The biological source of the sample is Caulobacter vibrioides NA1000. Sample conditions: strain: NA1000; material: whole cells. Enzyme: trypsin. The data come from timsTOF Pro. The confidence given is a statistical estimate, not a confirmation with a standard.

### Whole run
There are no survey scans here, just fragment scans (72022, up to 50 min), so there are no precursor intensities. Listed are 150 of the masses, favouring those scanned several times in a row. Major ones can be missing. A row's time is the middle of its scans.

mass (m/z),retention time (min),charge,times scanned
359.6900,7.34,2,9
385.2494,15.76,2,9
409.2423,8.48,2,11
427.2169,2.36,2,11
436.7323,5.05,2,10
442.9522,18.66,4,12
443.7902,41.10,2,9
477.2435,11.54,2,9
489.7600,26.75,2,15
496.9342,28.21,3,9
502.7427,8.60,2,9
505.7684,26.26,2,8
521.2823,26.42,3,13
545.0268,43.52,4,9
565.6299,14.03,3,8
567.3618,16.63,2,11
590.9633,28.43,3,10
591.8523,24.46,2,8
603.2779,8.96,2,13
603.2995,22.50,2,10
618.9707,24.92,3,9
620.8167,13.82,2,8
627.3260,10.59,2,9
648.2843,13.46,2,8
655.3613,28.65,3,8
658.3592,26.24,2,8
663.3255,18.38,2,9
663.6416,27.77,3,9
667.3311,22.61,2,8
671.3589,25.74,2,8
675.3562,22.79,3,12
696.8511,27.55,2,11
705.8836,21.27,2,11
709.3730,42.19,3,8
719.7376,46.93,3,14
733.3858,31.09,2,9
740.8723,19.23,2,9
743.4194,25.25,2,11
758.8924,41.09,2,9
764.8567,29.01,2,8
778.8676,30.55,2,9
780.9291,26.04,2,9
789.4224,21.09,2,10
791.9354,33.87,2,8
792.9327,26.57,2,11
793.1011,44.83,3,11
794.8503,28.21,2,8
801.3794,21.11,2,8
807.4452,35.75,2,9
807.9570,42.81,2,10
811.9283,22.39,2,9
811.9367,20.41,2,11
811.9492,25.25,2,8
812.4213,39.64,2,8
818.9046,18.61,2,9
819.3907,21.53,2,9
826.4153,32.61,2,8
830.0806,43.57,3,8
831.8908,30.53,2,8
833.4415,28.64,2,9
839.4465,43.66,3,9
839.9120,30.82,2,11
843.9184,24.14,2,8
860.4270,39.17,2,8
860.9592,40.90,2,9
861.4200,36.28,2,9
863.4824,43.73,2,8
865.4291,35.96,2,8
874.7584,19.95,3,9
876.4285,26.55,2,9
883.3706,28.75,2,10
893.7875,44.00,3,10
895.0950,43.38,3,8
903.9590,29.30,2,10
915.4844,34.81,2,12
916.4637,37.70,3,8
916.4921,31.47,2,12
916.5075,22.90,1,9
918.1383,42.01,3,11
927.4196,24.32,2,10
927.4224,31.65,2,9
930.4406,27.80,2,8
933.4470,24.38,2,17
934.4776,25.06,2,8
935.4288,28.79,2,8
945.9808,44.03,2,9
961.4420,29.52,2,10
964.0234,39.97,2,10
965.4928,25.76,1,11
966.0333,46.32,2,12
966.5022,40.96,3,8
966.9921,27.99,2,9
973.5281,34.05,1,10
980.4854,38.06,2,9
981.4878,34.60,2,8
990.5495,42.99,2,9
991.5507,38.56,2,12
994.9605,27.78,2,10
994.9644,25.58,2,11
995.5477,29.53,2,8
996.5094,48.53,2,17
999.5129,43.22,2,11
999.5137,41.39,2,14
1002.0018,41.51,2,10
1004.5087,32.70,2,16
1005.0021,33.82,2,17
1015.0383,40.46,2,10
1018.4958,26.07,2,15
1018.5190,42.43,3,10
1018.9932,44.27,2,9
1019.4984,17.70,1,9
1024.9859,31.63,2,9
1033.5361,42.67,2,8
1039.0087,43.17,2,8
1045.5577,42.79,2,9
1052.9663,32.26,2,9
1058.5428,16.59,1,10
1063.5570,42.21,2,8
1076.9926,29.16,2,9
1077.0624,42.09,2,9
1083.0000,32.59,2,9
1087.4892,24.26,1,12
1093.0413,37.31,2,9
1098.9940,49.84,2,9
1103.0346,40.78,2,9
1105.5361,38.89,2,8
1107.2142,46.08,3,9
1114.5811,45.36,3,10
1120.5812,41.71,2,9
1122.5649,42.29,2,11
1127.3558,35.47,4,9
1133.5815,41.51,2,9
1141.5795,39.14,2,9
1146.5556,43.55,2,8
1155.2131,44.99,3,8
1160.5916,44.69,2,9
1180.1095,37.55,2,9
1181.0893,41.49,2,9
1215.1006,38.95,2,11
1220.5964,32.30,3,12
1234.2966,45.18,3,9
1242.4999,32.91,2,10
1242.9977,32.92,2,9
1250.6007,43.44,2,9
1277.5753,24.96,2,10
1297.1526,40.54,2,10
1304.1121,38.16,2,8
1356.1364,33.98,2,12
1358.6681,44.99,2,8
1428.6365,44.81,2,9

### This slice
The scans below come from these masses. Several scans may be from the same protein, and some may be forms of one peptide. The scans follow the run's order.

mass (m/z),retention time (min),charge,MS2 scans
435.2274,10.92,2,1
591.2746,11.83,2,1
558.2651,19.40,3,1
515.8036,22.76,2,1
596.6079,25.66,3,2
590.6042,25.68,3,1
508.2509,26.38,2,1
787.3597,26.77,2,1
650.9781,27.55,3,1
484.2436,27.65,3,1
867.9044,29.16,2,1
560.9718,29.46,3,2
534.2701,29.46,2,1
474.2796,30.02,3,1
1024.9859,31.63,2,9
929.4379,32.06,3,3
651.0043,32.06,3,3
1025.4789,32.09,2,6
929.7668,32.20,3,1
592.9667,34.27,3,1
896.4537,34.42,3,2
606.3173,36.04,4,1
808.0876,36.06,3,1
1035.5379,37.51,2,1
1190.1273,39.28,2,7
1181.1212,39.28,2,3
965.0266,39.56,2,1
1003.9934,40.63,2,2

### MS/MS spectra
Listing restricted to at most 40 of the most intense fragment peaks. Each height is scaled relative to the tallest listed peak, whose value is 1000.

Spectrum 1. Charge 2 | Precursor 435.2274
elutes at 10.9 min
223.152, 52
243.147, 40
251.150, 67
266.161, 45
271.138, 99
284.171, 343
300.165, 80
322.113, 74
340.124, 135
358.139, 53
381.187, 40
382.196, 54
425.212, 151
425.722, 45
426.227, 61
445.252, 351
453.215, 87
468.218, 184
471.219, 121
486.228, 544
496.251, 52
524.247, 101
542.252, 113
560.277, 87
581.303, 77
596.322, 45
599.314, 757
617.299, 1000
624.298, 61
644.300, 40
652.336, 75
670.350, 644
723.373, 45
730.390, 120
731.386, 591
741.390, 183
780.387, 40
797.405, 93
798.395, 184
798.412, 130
Possible identities:
1) AGAALSDHK	99%
Protein: 3'-phosphoadenosine-5'-phosphosulfate (PAPS) 3'-phosphatase family protein (CCNA_00310, A0A0H3C399)
Marked peaks:
| m/z | ion |
|---|---|
| 243.147 | a4 |
| 266.161 | y2-H2O |
| 271.138 | b4 |
| 284.171 | y2 |
| 300.165 | y5^2 |
| 322.113 | int SDH-H2O |
| 340.124 | int SDH |
| 381.187 | y3-H2O |
| 426.227 | p-H2O^2 |
| 468.218 | y4-H2O |
| 486.228 | y4 |
| 581.303 | y5-H2O |
| 599.314 | y5 |
| 652.336 | y6-H2O |
| 670.350 | y6 |
| 723.373 | y7-H2O |
| 741.390 | y7 |
| 780.387 | y8-H2O |
| 798.412 | y8 |

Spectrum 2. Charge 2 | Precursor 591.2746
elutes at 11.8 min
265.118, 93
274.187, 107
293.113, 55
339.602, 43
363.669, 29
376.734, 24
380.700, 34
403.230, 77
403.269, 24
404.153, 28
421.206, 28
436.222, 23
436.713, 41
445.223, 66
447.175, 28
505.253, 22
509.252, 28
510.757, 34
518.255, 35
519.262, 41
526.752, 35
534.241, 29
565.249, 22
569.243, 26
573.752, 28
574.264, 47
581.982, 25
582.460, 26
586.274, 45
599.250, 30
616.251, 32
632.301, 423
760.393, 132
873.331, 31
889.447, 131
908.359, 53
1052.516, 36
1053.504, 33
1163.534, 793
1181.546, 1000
Possible identities:
1) EYEKNDEVR	99%
Protein: TonB-dependent outer membrane receptor ChvT (chvT, A0A0H3CCA6)
Marked peaks:
| m/z | ion |
|---|---|
| 265.118 | a2 |
| 274.187 | y2 |
| 293.113 | b2 |
| 380.700 | y6^2 |
| 403.230 | y3 |
| 421.206 | int YEK |
| 436.222 | y7-H2O^2 |
| 436.713 | y7-NH3^2 |
| 445.223 | y7^2 |
| 518.255 | y4 |
| 526.752 | y8^2 |
| 632.301 | y5 |
| 760.393 | y6 |
| 889.447 | y7 |
| 908.359 | b7 |
| 1052.516 | y8 |
| 1181.546 | p |

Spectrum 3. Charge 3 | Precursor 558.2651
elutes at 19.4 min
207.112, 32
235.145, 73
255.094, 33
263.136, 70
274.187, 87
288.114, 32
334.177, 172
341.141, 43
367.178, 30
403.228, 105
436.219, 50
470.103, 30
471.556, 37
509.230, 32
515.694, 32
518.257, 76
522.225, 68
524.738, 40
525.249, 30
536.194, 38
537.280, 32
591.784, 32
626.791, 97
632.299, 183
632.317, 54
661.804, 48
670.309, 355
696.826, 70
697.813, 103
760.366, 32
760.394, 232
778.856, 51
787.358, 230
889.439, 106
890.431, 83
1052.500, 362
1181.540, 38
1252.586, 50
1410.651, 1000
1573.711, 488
Relative to scan 2, the neutral mass is about 491.24 Da heavier. Shared peaks include that scan's y2, y3, y4, y5, y6, y7 and y8.
Possible identities:
1) VYASAEYEKNDEVR	99%
Protein: TonB-dependent outer membrane receptor ChvT (chvT, A0A0H3CCA6)
Marked peaks:
| m/z | ion |
|---|---|
| 235.145 | a2 |
| 263.136 | b2 |
| 274.187 | y2 |
| 334.177 | b3 |
| 403.228 | y3 |
| 436.219 | y7-H2O^2 |
| 518.257 | y4 |
| 626.791 | y10^2 |
| 632.299 | y5 |
| 670.309 | y11^2 |
| 696.826 | y12-H2O^2 |
| 760.394 | y6 |
| 787.358 | y13^2 |
| 889.439 | y7 |
| 1052.500 | y8 |
| 1181.540 | y9 |
| 1252.586 | y10 |
| 1410.651 | y12 |
| 1573.711 | y13 |

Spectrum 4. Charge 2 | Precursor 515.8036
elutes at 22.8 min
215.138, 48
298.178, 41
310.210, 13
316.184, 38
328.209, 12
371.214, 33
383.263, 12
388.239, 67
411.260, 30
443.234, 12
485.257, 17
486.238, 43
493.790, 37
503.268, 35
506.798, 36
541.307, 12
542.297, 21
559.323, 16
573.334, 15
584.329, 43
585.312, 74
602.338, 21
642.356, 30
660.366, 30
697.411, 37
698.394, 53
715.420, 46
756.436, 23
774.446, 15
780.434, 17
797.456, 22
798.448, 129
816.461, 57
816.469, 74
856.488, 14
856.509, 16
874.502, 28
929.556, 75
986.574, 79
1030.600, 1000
Possible identities:
1) TLTLVDGRR	99%
Protein: TonB-dependent outer membrane receptor ChvT (chvT, A0A0H3CCA6)
Marked peaks:
| m/z | ion |
|---|---|
| 215.138 | b2 |
| 298.178 | b3-H2O |
| 316.184 | b3 |
| 371.214 | y3-NH3 |
| 388.239 | y3 |
| 411.260 | b4-H2O |
| 485.257 | y4-H2O |
| 486.238 | y4-NH3 |
| 503.268 | y4 |
| 506.798 | p-H2O^2 |
| 584.329 | y5-H2O |
| 585.312 | y5-NH3 |
| 602.338 | y5 |
| 697.411 | y6-H2O |
| 698.394 | y6-NH3 |
| 715.420 | y6 |
| 798.448 | y7-H2O |
| 816.469 | y7 |
| 856.488 | b8 |
| 929.556 | y8 |
| 1030.600 | p |

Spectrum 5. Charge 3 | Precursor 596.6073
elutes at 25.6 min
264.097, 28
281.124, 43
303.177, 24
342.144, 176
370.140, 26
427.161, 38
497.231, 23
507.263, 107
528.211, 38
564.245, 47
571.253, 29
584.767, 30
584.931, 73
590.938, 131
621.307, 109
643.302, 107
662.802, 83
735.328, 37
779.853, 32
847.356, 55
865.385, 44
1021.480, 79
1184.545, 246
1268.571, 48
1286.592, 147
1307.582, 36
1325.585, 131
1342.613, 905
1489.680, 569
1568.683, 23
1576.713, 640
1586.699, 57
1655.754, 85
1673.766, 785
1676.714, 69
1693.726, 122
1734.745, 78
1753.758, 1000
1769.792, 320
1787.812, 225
Possible identities:
1) NPSFGTYRDENGFQR	99%
Protein: TonB-dependent outer membrane receptor ChvT (chvT, A0A0H3CCA6)
Marked peaks:
| m/z | ion |
|---|---|
| 281.124 | b3-H2O |
| 303.177 | y2 |
| 497.231 | y12^3 |
| 507.263 | y4 |
| 564.245 | int YRDE |
| 590.938 | p-NH3^3 |
| 621.307 | y5 |
| 643.302 | y10^2 |
| 662.802 | y11-H2O^2 |
| 779.853 | y13-H2O^2 |
| 865.385 | y7 |
| 1021.480 | y8 |
| 1184.545 | y9 |
| 1268.571 | y10-NH3 |
| 1325.585 | y11-NH3 |
| 1342.613 | y11 |
| 1489.680 | y12 |
| 1576.713 | y13 |
| 1655.754 | y14-H2O |
| 1673.766 | y14 |
| 1787.812 | p |

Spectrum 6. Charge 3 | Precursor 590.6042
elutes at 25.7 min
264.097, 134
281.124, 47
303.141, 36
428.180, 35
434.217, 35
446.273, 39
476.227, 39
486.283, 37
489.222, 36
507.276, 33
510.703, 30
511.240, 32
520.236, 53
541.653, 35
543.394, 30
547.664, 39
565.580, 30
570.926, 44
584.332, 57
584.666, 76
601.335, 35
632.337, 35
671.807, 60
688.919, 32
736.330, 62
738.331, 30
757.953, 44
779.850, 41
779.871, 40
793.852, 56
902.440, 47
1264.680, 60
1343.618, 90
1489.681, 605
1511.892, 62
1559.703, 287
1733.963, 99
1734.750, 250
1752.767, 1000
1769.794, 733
Possible identities:
1) NPS[Dehydrated]FGTYRDENGFQR	35%
2) something unlisted	65%
Protein: TonB-dependent outer membrane receptor ChvT (chvT, A0A0H3CCA6), if the peptide is right
Marked peaks:
| m/z | ion |
|---|---|
| 264.097 | b3-NH3 |
| 281.124 | b3 |
| 511.240 | y8^2 |
| 520.236 | y13^3 |
| 671.807 | y11^2 |
| 736.330 | y12-H2O^2 |
| 779.850 | y13^2 |
| 1489.681 | y12 |
| 1769.794 | p |

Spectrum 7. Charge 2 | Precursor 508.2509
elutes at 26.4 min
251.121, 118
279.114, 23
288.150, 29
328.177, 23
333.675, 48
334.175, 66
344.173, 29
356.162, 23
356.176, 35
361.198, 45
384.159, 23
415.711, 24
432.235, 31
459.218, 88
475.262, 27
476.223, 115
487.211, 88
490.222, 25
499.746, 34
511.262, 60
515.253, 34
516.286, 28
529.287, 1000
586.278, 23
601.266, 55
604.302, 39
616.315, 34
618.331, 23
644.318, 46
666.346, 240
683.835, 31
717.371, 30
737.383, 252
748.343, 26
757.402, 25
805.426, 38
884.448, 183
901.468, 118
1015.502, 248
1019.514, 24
Possible identities:
1) MFAHPAWR	99%
Protein: 3'-phosphoadenosine-5'-phosphosulfate (PAPS) 3'-phosphatase family protein (CCNA_00310, A0A0H3C399)
Marked peaks:
| m/z | ion |
|---|---|
| 251.121 | a2 |
| 279.114 | b2 |
| 333.675 | y5^2 |
| 344.173 | y2-NH3 |
| 361.198 | y2 |
| 432.235 | y3 |
| 459.218 | a4 |
| 487.211 | b4 |
| 529.287 | y4 |
| 666.346 | y5 |
| 737.383 | y6 |
| 884.448 | y7 |

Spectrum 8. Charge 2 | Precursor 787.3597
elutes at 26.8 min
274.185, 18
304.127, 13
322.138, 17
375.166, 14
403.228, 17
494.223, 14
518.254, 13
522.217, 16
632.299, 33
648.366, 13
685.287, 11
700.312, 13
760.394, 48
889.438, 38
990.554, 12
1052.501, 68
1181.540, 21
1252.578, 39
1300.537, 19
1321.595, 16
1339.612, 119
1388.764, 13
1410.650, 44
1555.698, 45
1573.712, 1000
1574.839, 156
Relative to scan 3, this peptide measures about 99.07 Da lighter. Shared peaks include scan 3's y4, y5, y6, y7, y8, y9, y10 and y12.
Possible identities:
1) YASAEYEKNDEVR	99%
Protein: TonB-dependent outer membrane receptor ChvT (chvT, A0A0H3CCA6)
Marked peaks:
| m/z | ion |
|---|---|
| 274.185 | y2 |
| 304.127 | b3-H2O |
| 322.138 | b3 |
| 375.166 | b4-H2O |
| 403.228 | y3 |
| 494.223 | a5 |
| 518.254 | y4 |
| 522.217 | b5 |
| 632.299 | y5 |
| 685.287 | b6 |
| 700.312 | b12^2 |
| 760.394 | y6 |
| 889.438 | y7 |
| 1052.501 | y8 |
| 1181.540 | y9 |
| 1252.578 | y10 |
| 1300.537 | b11 |
| 1321.595 | y11-H2O |
| 1339.612 | y11 |
| 1410.650 | y12 |
| 1573.712 | p |

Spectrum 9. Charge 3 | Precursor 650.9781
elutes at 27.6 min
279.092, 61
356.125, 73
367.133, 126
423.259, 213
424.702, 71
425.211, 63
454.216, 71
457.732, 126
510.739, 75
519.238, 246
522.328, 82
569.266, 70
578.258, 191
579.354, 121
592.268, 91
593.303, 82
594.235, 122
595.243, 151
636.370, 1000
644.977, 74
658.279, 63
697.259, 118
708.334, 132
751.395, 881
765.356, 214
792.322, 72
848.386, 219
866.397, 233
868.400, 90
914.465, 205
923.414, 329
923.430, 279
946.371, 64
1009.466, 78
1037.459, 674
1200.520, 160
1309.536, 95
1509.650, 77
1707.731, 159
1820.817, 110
Possible identities:
1) IINHDDGTGNYDGGVYLK	99%
Protein: Uncharacterized protein (CCNA_01801, A0A0H3CAC3)
Marked peaks:
| m/z | ion |
|---|---|
| 367.133 | int NHD |
| 423.259 | y3 |
| 424.702 | b8-H2O^2 |
| 457.732 | y8^2 |
| 519.238 | b10^2 |
| 522.328 | y4 |
| 579.354 | y5 |
| 593.303 | b5 |
| 636.370 | y6 |
| 644.977 | p-H2O^3 |
| 658.279 | b12^2 |
| 708.334 | b6 |
| 751.395 | y7 |
| 765.356 | b7 |
| 848.386 | b8-H2O |
| 866.397 | b8 |
| 914.465 | y8 |
| 923.414 | b9 |
| 1009.466 | a10 |
| 1037.459 | b10 |
| 1200.520 | b11 |
| 1707.731 | y16-NH3 |
| 1820.817 | y17-NH3 |

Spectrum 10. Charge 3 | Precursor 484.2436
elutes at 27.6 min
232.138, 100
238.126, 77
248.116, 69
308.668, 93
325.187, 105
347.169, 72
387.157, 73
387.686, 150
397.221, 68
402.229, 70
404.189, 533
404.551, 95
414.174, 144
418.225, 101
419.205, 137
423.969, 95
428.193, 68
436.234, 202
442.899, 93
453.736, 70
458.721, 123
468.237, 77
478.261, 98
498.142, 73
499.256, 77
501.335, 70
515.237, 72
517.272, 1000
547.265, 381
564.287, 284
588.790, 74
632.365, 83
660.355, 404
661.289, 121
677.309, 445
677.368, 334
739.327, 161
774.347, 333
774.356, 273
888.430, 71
Possible identities:
1) QGIHQLPC[Carbamidomethyl]IGDGR	99%
Protein: Dehydratase, IlvD/Edd family (CC_1421, Q9A8D3)
Marked peaks:
| m/z | ion |
|---|---|
| 232.138 | y2 |
| 347.169 | y3 |
| 387.157 | y4-NH3 |
| 387.686 | y7^2 |
| 404.189 | y4 |
| 418.225 | b4-H2O |
| 419.205 | b4-NH3 |
| 436.234 | b4 |
| 458.721 | b8-H2O^2 |
| 499.256 | y5-H2O |
| 517.272 | y5 |
| 547.265 | b5-NH3 |
| 564.287 | b5 |
| 660.355 | b6-NH3 |
| 677.309 | y6 |
| 677.368 | b6 |
| 774.356 | y7 |

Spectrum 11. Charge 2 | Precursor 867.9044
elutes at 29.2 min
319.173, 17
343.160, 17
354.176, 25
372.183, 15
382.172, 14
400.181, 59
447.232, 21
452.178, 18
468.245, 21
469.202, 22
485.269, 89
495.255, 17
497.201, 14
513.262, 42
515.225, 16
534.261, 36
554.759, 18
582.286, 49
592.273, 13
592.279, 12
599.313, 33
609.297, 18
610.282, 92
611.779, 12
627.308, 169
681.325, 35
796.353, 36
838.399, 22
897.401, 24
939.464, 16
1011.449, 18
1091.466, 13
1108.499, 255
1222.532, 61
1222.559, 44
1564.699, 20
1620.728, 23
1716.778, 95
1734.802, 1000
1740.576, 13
Possible identities:
1) IGGDGLNPNTDFSQGSR	99%
Protein: TonB-dependent outer membrane receptor ChvT (chvT, A0A0H3CCA6)
Marked peaks:
| m/z | ion |
|---|---|
| 319.173 | y3 |
| 343.160 | b4 |
| 372.183 | a5 |
| 382.172 | b5-H2O |
| 400.181 | b5 |
| 447.232 | y4 |
| 485.269 | a6 |
| 495.255 | b6-H2O |
| 513.262 | b6 |
| 534.261 | y5 |
| 554.759 | y10^2 |
| 599.313 | a7 |
| 609.297 | b7-H2O |
| 610.282 | b7-NH3 |
| 611.779 | y11^2 |
| 627.308 | b7 |
| 681.325 | y6 |
| 796.353 | y7 |
| 838.399 | b9 |
| 897.401 | y8 |
| 939.464 | b10 |
| 1011.449 | y9 |
| 1091.466 | y10-NH3 |
| 1108.499 | y10 |
| 1222.532 | y11 |
| 1564.699 | y15 |
| 1734.802 | p |

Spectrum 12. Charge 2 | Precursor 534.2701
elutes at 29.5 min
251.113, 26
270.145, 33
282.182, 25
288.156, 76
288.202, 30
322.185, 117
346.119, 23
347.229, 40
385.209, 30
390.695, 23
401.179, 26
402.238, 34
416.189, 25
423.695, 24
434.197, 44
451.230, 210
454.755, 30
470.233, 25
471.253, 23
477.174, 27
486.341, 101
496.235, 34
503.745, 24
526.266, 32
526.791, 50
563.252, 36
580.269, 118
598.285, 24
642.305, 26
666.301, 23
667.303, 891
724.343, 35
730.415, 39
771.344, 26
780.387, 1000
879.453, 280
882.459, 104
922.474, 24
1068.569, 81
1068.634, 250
Possible identities:
1) TSVISEEFR	99%
Protein: Dehydratase, IlvD/Edd family (CC_1421, Q9A8D3)
Marked peaks:
| m/z | ion |
|---|---|
| 270.145 | b3-H2O |
| 288.156 | b3 |
| 322.185 | y2 |
| 390.695 | y6^2 |
| 434.197 | y3-NH3 |
| 451.230 | y3 |
| 563.252 | y4-NH3 |
| 580.269 | y4 |
| 667.303 | y5 |
| 780.387 | y6 |
| 879.453 | y7 |

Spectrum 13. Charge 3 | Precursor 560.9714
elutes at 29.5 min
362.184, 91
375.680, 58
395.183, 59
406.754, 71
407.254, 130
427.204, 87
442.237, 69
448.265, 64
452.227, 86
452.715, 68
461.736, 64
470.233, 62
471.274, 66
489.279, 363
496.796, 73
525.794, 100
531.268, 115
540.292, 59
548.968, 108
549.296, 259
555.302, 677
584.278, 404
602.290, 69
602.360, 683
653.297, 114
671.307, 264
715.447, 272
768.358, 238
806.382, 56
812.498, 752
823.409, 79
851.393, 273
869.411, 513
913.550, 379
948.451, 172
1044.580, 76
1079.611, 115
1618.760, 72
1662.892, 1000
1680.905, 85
Possible identities:
1) RDPTNSPTPLIQVSR	99%
Protein: TonB-dependent outer membrane receptor ChvT (chvT, A0A0H3CCA6)
Marked peaks:
| m/z | ion |
|---|---|
| 375.680 | b7-H2O^2 |
| 406.754 | y7^2 |
| 442.237 | a4 |
| 448.265 | y8-H2O^2 |
| 452.227 | b4-H2O |
| 470.233 | b4 |
| 471.274 | y4-H2O |
| 489.279 | y4 |
| 496.796 | y9-H2O^2 |
| 531.268 | b10-H2O^2 |
| 555.302 | p-NH3^3 |
| 584.278 | b5 |
| 602.360 | y5 |
| 653.297 | b6-H2O |
| 671.307 | b6 |
| 715.447 | y6 |
| 768.358 | b7 |
| 812.498 | y7 |
| 851.393 | b8-H2O |
| 869.411 | b8 |
| 913.550 | y8 |
| 948.451 | b9-H2O |
| 1079.611 | y10-H2O |
| 1680.905 | p |

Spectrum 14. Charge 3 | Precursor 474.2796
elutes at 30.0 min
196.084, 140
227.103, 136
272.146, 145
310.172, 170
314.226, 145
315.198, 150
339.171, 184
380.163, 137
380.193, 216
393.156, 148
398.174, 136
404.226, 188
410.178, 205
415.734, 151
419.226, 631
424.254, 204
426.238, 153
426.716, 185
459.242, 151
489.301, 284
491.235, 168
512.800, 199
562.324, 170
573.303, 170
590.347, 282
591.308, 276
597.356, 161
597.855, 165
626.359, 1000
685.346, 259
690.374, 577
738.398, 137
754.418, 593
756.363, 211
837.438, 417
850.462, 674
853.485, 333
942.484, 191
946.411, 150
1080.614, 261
Possible identities:
1) VQLGGLVQHGSVVK	90%
Protein: Cytochrome c-type biogenesis protein CcmE (ccmE, B8H1L5)
Marked peaks:
| m/z | ion |
|---|---|
| 410.178 | int QHGS |
| 489.301 | y5 |
| 597.356 | y12^2 |
| 597.855 | y12^2 iso1 |
| 626.359 | y6 |
| 754.418 | y7 |
| 853.485 | y8 |
| 1080.614 | y11 |

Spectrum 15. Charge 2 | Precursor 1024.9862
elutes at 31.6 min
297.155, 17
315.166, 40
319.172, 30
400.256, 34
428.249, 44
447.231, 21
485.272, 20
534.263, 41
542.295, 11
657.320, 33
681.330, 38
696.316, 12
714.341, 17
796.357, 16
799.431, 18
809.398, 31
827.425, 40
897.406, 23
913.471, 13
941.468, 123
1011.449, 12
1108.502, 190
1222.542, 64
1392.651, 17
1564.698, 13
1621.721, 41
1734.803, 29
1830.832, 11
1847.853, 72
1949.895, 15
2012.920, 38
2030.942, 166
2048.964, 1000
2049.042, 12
Against scan 11, the neutral mass is about 314.16 Da heavier. Shared peaks include scan 11's y5, y6, y7, y8, y9, y10, y11 and y15. Shifted by that mass: that scan's b4 to 657.320 (b7 here), b5 to 714.341 (b8 here), b6 to 827.425 (b9 here), b7 to 941.468 (b10 here).
Possible identities:
1) VTNIGGDGLNPNTDFSQGSR	99%
Protein: TonB-dependent outer membrane receptor ChvT (chvT, A0A0H3CCA6)
Marked peaks:
| m/z | ion |
|---|---|
| 297.155 | b3-H2O |
| 315.166 | b3 |
| 319.172 | y3 |
| 400.256 | a4 |
| 428.249 | b4 |
| 447.231 | y4 |
| 485.272 | b5 |
| 534.263 | y5 |
| 542.295 | b6 |
| 657.320 | b7 |
| 681.330 | y6 |
| 714.341 | b8 |
| 796.357 | y7 |
| 799.431 | a9 |
| 827.425 | b9 |
| 897.406 | y8 |
| 913.471 | a10 |
| 941.468 | b10 |
| 1011.449 | y9 |
| 1108.502 | y10 |
| 1222.542 | y11 |
| 1392.651 | y13 |
| 1564.698 | y15 |
| 1621.721 | y16 |
| 1734.803 | y17 |
| 1830.832 | y18-H2O |
| 1949.895 | y19 |
| 2048.964 | p |

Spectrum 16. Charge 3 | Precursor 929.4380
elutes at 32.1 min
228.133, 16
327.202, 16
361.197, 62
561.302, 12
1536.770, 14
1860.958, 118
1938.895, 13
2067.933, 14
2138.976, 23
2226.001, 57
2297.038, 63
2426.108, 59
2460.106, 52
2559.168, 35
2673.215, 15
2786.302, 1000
Possible identities:
1) LNVYASAEYEKNDEVRDSQVDWR	90%
Protein: TonB-dependent outer membrane receptor ChvT (chvT, A0A0H3CCA6)
Marked peaks:
| m/z | ion |
|---|---|
| 228.133 | b2 |
| 327.202 | b3 |
| 361.197 | y2 |
| 561.302 | b5 |
| 1938.895 | y15 |
| 2067.933 | y16 |
| 2138.976 | y17 |
| 2226.001 | y18 |
| 2297.038 | y19 |
| 2426.108 | b21 |
| 2460.106 | y20 |
| 2559.168 | y21 |
| 2673.215 | y22 |
| 2786.302 | p |

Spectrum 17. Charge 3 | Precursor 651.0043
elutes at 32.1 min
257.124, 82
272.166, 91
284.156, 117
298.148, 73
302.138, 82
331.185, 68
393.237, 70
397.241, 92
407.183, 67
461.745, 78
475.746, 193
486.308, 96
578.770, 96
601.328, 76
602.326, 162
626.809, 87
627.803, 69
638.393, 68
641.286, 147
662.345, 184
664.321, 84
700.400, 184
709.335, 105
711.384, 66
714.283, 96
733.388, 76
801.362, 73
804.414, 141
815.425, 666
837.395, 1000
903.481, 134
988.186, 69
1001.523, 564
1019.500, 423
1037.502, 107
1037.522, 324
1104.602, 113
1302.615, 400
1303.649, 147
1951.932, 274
Possible identities:
1) RHVGSN[Deamidated]GAGLSVDVDTIPR	90%
Protein: TonB-dependent outer membrane receptor ChvT (chvT, A0A0H3CCA6)
Marked peaks:
| m/z | ion |
|---|---|
| 272.166 | y2 |
| 393.237 | b3 |
| 475.746 | b10^2 |
| 486.308 | y4 |
| 601.328 | y5 |
| 700.400 | y6 |
| 709.335 | b7 |
| 815.425 | y7 |
| 837.395 | b9 |
| 1001.523 | y9 |
| 1019.500 | b11-H2O |
| 1037.502 | b11 |

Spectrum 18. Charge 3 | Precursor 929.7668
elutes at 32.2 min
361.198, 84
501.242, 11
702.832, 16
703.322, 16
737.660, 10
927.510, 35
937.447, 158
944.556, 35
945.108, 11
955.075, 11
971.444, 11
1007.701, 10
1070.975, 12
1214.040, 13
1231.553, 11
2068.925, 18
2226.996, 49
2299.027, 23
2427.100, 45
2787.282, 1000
Possible identities:
1) LNVYASAEYEKN[Deamidated]DEVRDSQVDWR	35%
2) LNVYASAEYEKNDEVRDSQ[Deamidated]VDWR	15%
3) something unlisted	50%
Protein: TonB-dependent outer membrane receptor ChvT (chvT, A0A0H3CCA6), if the peptide is right
Marked peaks for the first candidate:
| m/z | ion |
|---|---|
| 361.198 | y2 |
| 702.832 | y11^2 |
| 2068.925 | y16 |
| 2226.996 | y18 |
| 2427.100 | b21 |
| 2787.282 | p |

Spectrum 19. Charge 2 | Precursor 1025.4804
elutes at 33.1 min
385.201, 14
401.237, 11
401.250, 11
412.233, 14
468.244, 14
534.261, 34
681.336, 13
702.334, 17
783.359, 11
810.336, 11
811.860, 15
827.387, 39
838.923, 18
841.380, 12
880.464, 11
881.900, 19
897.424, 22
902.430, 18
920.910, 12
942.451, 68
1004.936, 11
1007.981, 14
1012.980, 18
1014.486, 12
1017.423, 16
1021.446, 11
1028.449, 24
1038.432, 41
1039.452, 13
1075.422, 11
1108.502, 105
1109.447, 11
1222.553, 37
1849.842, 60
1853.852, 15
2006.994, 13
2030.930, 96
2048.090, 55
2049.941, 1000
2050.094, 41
Relative to scan 15, the neutral mass is about 0.99 Da heavier. The peaks in common include scan 15's y5, y6, y10 and y11. Moved by the same mass: scan 15's b10 to 942.451.
Possible identities:
1) VTN[Deamidated]IGGDGLNPNTDFSQGSR	55%
2) VTNIGGDGLN[Deamidated]PNTDFSQGSR	5%
3) something unlisted	40%
Protein: TonB-dependent outer membrane receptor ChvT (chvT, A0A0H3CCA6), if the peptide is right
Marked peaks for the first candidate:
| m/z | ion |
|---|---|
| 468.244 | b5-H2O |
| 534.261 | y5 |
| 681.336 | y6 |
| 942.451 | b10 |
| 1108.502 | y10 |
| 1222.553 | y11 |
| 1849.842 | y18 |
| 2049.941 | p |

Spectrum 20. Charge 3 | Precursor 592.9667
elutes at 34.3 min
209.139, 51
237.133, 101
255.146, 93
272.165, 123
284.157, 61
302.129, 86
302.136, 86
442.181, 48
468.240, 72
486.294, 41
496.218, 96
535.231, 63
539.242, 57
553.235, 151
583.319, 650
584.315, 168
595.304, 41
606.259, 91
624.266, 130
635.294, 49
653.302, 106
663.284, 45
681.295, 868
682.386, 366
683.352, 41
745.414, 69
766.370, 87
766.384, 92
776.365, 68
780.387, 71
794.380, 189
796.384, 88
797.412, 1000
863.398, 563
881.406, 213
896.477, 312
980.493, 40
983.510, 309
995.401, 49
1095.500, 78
Possible identities:
1) HVGSN[Ammonia-loss]GAGLSVDVDTIPR	35%
2) something unlisted	65%
Protein: TonB-dependent outer membrane receptor ChvT (chvT, A0A0H3CCA6), if the peptide is right
Marked peaks:
| m/z | ion |
|---|---|
| 209.139 | a2 |
| 237.133 | b2 |
| 255.146 | y2-NH3 |
| 486.294 | y4 |
| 535.231 | b6 |
| 539.242 | b12^2 |
| 583.319 | y5-H2O |
| 606.259 | b7 |
| 663.284 | b8 |
| 682.386 | y6-H2O |
| 776.365 | b9 |
| 797.412 | y7-H2O |
| 863.398 | b10 |
| 896.477 | y8-H2O |
| 983.510 | y9-H2O |

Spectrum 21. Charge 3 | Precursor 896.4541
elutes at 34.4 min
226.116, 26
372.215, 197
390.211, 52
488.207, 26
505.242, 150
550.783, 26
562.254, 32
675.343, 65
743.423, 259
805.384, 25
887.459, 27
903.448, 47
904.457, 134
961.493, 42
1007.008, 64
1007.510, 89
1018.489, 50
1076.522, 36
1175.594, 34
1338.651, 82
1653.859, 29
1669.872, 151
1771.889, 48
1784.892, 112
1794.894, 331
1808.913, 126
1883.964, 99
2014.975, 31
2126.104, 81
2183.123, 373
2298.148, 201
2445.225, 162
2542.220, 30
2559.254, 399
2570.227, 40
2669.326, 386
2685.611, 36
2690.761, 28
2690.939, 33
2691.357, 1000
Possible identities:
1) KNFDGLEVDGTVAQINQDGQLNRR	90%
Protein: TonB-dependent outer membrane receptor ChvT (chvT, A0A0H3CCA6)
Marked peaks:
| m/z | ion |
|---|---|
| 226.116 | b2-NH3 |
| 372.215 | y6^2 |
| 390.211 | b3 |
| 488.207 | b4-NH3 |
| 505.242 | b4 |
| 550.783 | y9^2 |
| 562.254 | b5 |
| 675.343 | b6 |
| 743.423 | y6 |
| 903.448 | b8 |
| 1007.008 | y18^2 |
| 1007.510 | y18^2 iso1 |
| 1018.489 | b9 |
| 1669.872 | y15 |
| 1784.892 | y16 |
| 1883.964 | y17 |
| 2126.104 | y19 |
| 2183.123 | y20 |
| 2298.148 | y21 |
| 2445.225 | y22 |
| 2542.220 | y23-NH3 |
| 2559.254 | y23 |

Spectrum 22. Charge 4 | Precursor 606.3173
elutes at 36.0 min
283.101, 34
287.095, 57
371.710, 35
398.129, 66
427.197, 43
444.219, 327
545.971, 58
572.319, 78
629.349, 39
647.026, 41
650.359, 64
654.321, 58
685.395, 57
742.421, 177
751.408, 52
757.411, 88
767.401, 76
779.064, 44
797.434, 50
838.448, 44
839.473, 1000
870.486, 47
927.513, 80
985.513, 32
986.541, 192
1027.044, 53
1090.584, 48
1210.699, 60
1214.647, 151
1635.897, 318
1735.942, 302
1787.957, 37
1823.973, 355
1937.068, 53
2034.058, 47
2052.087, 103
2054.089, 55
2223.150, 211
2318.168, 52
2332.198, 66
Possible identities:
1) AQGNDLSTPRPDLAFPGLKPGDR	99%
Protein: DUF2237 domain-containing protein (CCNA_03775, A0A0H3CD39)
Marked peaks:
| m/z | ion |
|---|---|
| 371.710 | y7^2 |
| 427.197 | y4-NH3 |
| 444.219 | y4 |
| 545.971 | y15^3 |
| 572.319 | y5 |
| 650.359 | int PRPDLA |
| 685.395 | y6 |
| 742.421 | y7 |
| 839.473 | y8 |
| 986.541 | y9 |
| 1635.897 | y15 |
| 1823.973 | y17 |
| 1937.068 | y18 |
| 2034.058 | y19-H2O |
| 2052.087 | y19 |
| 2223.150 | y21 |

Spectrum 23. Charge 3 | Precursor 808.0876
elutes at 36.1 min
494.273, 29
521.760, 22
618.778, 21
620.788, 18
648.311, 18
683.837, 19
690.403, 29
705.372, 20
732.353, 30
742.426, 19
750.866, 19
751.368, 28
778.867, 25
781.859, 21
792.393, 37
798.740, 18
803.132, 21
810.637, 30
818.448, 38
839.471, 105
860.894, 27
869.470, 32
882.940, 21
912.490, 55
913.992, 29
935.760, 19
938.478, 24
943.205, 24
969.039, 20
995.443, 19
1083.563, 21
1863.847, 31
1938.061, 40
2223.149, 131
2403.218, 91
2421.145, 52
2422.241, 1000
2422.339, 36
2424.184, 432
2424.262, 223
The same neutral mass as scan 22, in a different charge state and at about the same time. The peaks in common include scan 22's y7, y8 and y21.
Possible identities:
1) AQGNDLSTPRPDLAFPGLKPGDR	90%
Protein: DUF2237 domain-containing protein (CCNA_03775, A0A0H3CD39)
Marked peaks:
| m/z | ion |
|---|---|
| 742.426 | y7 |
| 792.393 | b15^2 |
| 818.448 | y15^2 |
| 839.471 | y8 |
| 912.490 | y17^2 |
| 969.039 | y18^2 |
| 1083.563 | y20^2 |
| 2223.149 | y21 |
| 2422.241 | p |

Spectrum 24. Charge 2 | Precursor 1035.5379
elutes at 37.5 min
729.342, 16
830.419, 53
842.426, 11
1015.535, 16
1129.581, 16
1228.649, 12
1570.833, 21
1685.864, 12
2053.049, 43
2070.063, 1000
Possible identities:
1) DAVVDTAGIVNGKPGEIVC[Carbamidomethyl]R	90%
Protein: TonB-dependent outer membrane receptor ChvT (chvT, A0A0H3CCA6)
Marked peaks:
| m/z | ion |
|---|---|
| 729.342 | b8 |
| 830.419 | y7 |
| 842.426 | b9 |
| 1015.535 | y9 |
| 1129.581 | y10 |
| 1228.649 | y11 |
| 1570.833 | y15 |
| 1685.864 | y16 |
| 2070.063 | p |

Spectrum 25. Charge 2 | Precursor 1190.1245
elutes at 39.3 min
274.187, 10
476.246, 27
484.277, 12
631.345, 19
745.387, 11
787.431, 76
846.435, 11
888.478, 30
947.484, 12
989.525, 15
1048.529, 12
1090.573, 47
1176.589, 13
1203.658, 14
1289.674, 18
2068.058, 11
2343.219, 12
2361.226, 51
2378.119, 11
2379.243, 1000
Possible identities:
1) TPITAFNTTTGAITTTPTISDVR	99%
Protein: TonB-dependent outer membrane receptor ChvT (chvT, A0A0H3CCA6)
Marked peaks:
| m/z | ion |
|---|---|
| 274.187 | y2 |
| 476.246 | y4 |
| 484.277 | b5 |
| 631.345 | b6 |
| 745.387 | b7 |
| 787.431 | y7 |
| 846.435 | b8 |
| 888.478 | y8 |
| 947.484 | b9 |
| 989.525 | y9 |
| 1048.529 | b10 |
| 1090.573 | y10 |
| 1176.589 | b12 |
| 1203.658 | y11 |
| 1289.674 | b13 |
| 2068.058 | y20 |
| 2379.243 | p |

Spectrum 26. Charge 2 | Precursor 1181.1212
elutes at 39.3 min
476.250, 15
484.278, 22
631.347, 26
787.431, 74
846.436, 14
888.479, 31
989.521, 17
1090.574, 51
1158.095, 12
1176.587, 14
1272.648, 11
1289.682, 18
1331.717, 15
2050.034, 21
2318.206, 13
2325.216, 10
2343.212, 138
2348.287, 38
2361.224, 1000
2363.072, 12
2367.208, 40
Possible identities:
1) TPITAFNTTT[Dehydrated]GAITTTPTISDVR	15%
2) TPITAFNTT[Dehydrated]TGAITTTPTISDVR	15%
3) something unlisted	70%
Protein: TonB-dependent outer membrane receptor ChvT (chvT, A0A0H3CCA6), if the peptide is right
Marked peaks for the first candidate:
| m/z | ion |
|---|---|
| 476.250 | y4 |
| 484.278 | b5 |
| 631.347 | b6 |
| 787.431 | y7 |
| 846.436 | b8 |
| 888.479 | y8 |
| 989.521 | y9 |
| 1090.574 | y10 |
| 1331.717 | y13 |
| 2050.034 | y20 |
| 2361.224 | p |

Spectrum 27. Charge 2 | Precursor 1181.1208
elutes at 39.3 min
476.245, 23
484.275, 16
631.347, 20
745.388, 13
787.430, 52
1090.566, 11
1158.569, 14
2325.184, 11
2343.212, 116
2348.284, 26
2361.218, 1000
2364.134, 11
Possible identities:
1) TPITAFNT[Dehydrated]TTGAITTTPTISDVR	15%
2) TPITAFNTTT[Dehydrated]GAITTTPTISDVR	10%
3) TPITAFNTT[Dehydrated]TGAITTTPTISDVR	10%
4) something unlisted	65%
Protein: TonB-dependent outer membrane receptor ChvT (chvT, A0A0H3CCA6), if the peptide is right
Marked peaks for the first candidate:
| m/z | ion |
|---|---|
| 476.245 | y4 |
| 484.275 | b5 |
| 631.347 | b6 |
| 745.388 | b7 |
| 787.430 | y7 |
| 1090.566 | y10 |
| 1158.569 | b12 |
| 2361.218 | p |

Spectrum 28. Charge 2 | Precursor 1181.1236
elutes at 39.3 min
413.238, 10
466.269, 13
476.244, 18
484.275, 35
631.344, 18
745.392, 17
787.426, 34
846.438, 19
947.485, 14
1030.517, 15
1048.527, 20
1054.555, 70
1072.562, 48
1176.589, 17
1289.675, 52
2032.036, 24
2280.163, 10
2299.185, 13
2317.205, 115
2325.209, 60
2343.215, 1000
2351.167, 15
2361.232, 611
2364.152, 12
Possible identities:
1) TPITAFNTTTGAITT[Dehydrated]TPTISDVR	30%
2) TPITAFNTTTGAIT[Dehydrated]TTPTISDVR	30%
3) TPITAFNTTTGAITTT[Dehydrated]PTISDVR	30%
Protein: TonB-dependent outer membrane receptor ChvT (chvT, A0A0H3CCA6)
Marked peaks for the first candidate:
| m/z | ion |
|---|---|
| 413.238 | b4 |
| 466.269 | b5-H2O |
| 476.244 | y4 |
| 484.275 | b5 |
| 631.344 | b6 |
| 745.392 | b7 |
| 787.426 | y7 |
| 846.438 | b8 |
| 947.485 | b9 |
| 1030.517 | b10-H2O |
| 1048.527 | b10 |
| 1054.555 | y10-H2O |
| 1072.562 | y10 |
| 1176.589 | b12 |
| 1289.675 | b13 |
| 2032.036 | y20-H2O |
| 2361.232 | p |

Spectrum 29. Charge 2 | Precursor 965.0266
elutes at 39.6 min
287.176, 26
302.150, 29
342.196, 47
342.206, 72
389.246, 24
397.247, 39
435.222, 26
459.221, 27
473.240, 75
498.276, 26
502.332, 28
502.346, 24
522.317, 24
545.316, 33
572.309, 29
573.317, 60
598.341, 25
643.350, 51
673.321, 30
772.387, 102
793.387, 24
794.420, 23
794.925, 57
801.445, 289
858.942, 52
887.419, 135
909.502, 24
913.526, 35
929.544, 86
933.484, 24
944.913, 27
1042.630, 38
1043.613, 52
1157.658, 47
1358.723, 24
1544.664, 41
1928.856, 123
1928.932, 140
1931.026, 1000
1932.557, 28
Possible identities:
1) IVEMVAEDLKPSDILTR	99%
Protein: Dehydratase, IlvD/Edd family (CC_1421, Q9A8D3)
Marked peaks:
| m/z | ion |
|---|---|
| 302.150 | int MVA |
| 342.206 | b3 |
| 389.246 | y3 |
| 473.240 | b4 |
| 502.332 | y4 |
| 572.309 | b5 |
| 643.350 | b6 |
| 772.387 | b7 |
| 794.420 | y14^2 |
| 801.445 | y7 |
| 858.942 | y15^2 |
| 887.419 | b8 |
| 929.544 | y8 |
| 1042.630 | y9 |
| 1157.658 | y10 |

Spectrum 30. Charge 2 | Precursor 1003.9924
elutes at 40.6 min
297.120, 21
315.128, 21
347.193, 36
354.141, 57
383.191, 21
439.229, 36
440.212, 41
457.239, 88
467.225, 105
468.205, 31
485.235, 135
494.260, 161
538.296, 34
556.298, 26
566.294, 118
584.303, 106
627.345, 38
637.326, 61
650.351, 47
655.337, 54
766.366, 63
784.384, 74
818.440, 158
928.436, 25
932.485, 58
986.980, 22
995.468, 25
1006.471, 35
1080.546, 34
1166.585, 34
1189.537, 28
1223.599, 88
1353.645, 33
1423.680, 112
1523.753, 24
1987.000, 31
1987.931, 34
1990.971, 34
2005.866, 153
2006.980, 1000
Possible identities:
1) EGQGIVAEGSFNPAGVFEAK	99%
Protein: Cytochrome c-type biogenesis protein CcmE (ccmE, B8H1L5)
Marked peaks:
| m/z | ion |
|---|---|
| 297.120 | b3-H2O |
| 315.128 | b3 |
| 347.193 | y3 |
| 354.141 | b4-H2O |
| 457.239 | a5 |
| 467.225 | b5-H2O |
| 468.205 | b5-NH3 |
| 485.235 | b5 |
| 494.260 | y4 |
| 566.294 | b6-H2O |
| 584.303 | b6 |
| 627.345 | a7 |
| 637.326 | b7-H2O |
| 650.351 | y6 |
| 655.337 | b7 |
| 766.366 | b8-H2O |
| 784.384 | b8 |
| 818.440 | y8 |
| 928.436 | b10 |
| 932.485 | y9 |
| 995.468 | p-NH3^2 |
| 1166.585 | y11 |
| 1189.537 | b12 |
| 1223.599 | y12 |
| 1423.680 | y14 |
| 2006.980 | p |

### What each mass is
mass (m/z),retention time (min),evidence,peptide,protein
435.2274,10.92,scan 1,AGAALSDHK,3'-phosphoadenosine-5'-phosphosulfate (PAPS) 3'-phosphatase family protein (A0A0H3C399)
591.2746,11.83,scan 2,EYEKNDEVR,chvT
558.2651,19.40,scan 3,VYASAEYEKNDEVR,chvT
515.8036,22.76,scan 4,TLTLVDGRR,chvT
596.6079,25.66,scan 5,NPSFGTYRDENGFQR,chvT
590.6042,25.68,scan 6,NPS[Dehydrated]FGTYRDENGFQR (only a guess),"chvT, if the peptide is right"
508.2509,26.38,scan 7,MFAHPAWR,3'-phosphoadenosine-5'-phosphosulfate (PAPS) 3'-phosphatase family protein (A0A0H3C399)
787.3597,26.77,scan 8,YASAEYEKNDEVR,chvT
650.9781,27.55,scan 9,IINHDDGTGNYDGGVYLK,Uncharacterized protein (A0A0H3CAC3)
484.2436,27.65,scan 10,QGIHQLPC[Carbamidomethyl]IGDGR,"Dehydratase, IlvD/Edd family (Q9A8D3)"
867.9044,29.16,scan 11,IGGDGLNPNTDFSQGSR,chvT
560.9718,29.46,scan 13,RDPTNSPTPLIQVSR,chvT
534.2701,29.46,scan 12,TSVISEEFR,"Dehydratase, IlvD/Edd family (Q9A8D3)"
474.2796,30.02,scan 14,VQLGGLVQHGSVVK,ccmE
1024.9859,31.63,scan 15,VTNIGGDGLNPNTDFSQGSR,chvT
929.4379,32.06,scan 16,LNVYASAEYEKNDEVRDSQVDWR,chvT
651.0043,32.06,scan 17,RHVGSN[Deamidated]GAGLSVDVDTIPR,chvT
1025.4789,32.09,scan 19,VTN[Deamidated]IGGDGLNPNTDFSQGSR (uncertain),"chvT, if the peptide is right"
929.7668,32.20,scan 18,LNVYASAEYEKN[Deamidated]DEVRDSQVDWR (only a guess),"chvT, if the peptide is right"
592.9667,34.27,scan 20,HVGSN[Ammonia-loss]GAGLSVDVDTIPR (only a guess),"chvT, if the peptide is right"
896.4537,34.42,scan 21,KNFDGLEVDGTVAQINQDGQLNRR,chvT
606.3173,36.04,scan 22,AQGNDLSTPRPDLAFPGLKPGDR,DUF2237 domain-containing protein (A0A0H3CD39)
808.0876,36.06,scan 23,AQGNDLSTPRPDLAFPGLKPGDR,DUF2237 domain-containing protein (A0A0H3CD39)
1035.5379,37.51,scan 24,DAVVDTAGIVNGKPGEIVC[Carbamidomethyl]R,chvT
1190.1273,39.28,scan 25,TPITAFNTTTGAITTTPTISDVR,chvT
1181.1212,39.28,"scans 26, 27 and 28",TPITAFNTTTGAITT[Dehydrated]TPTISDVR (site uncertain),chvT
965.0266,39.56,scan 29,IVEMVAEDLKPSDILTR,"Dehydratase, IlvD/Edd family (Q9A8D3)"
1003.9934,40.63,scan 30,EGQGIVAEGSFNPAGVFEAK,ccmE

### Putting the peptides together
- Scans 1 and 7: 2 peptides of 3'-phosphoadenosine-5'-phosphosulfate (PAPS) 3'-phosphatase family protein (CCNA_00310, A0A0H3C399). These scans cover residues 157-164 and 214-222 of its 259 residues.
- Scans 2, 3, 4, 5, 8, 11, 13, 15, 16, 17, 21, 24, 25 and 28: 13 peptides of TonB-dependent outer membrane receptor ChvT (chvT, A0A0H3CCA6). These scans cover residues 53-67, 120-146, 178-201, 215-237, 330-364, 451-473 and 541-560 of its 1093 residues. Scans 6, 18, 19, 20, 26 and 27 may belong here too.
- Scans 10, 12 and 29: 3 peptides of Dehydratase, IlvD/Edd family (CC_1421, Q9A8D3). These scans cover residues 247-263, 400-408 and 479-491 of its 600 residues.
- Scans 14 and 30: 2 peptides of Cytochrome c-type biogenesis protein CcmE (ccmE, B8H1L5). These scans cover residues 59-72 and 103-122 of its 162 residues.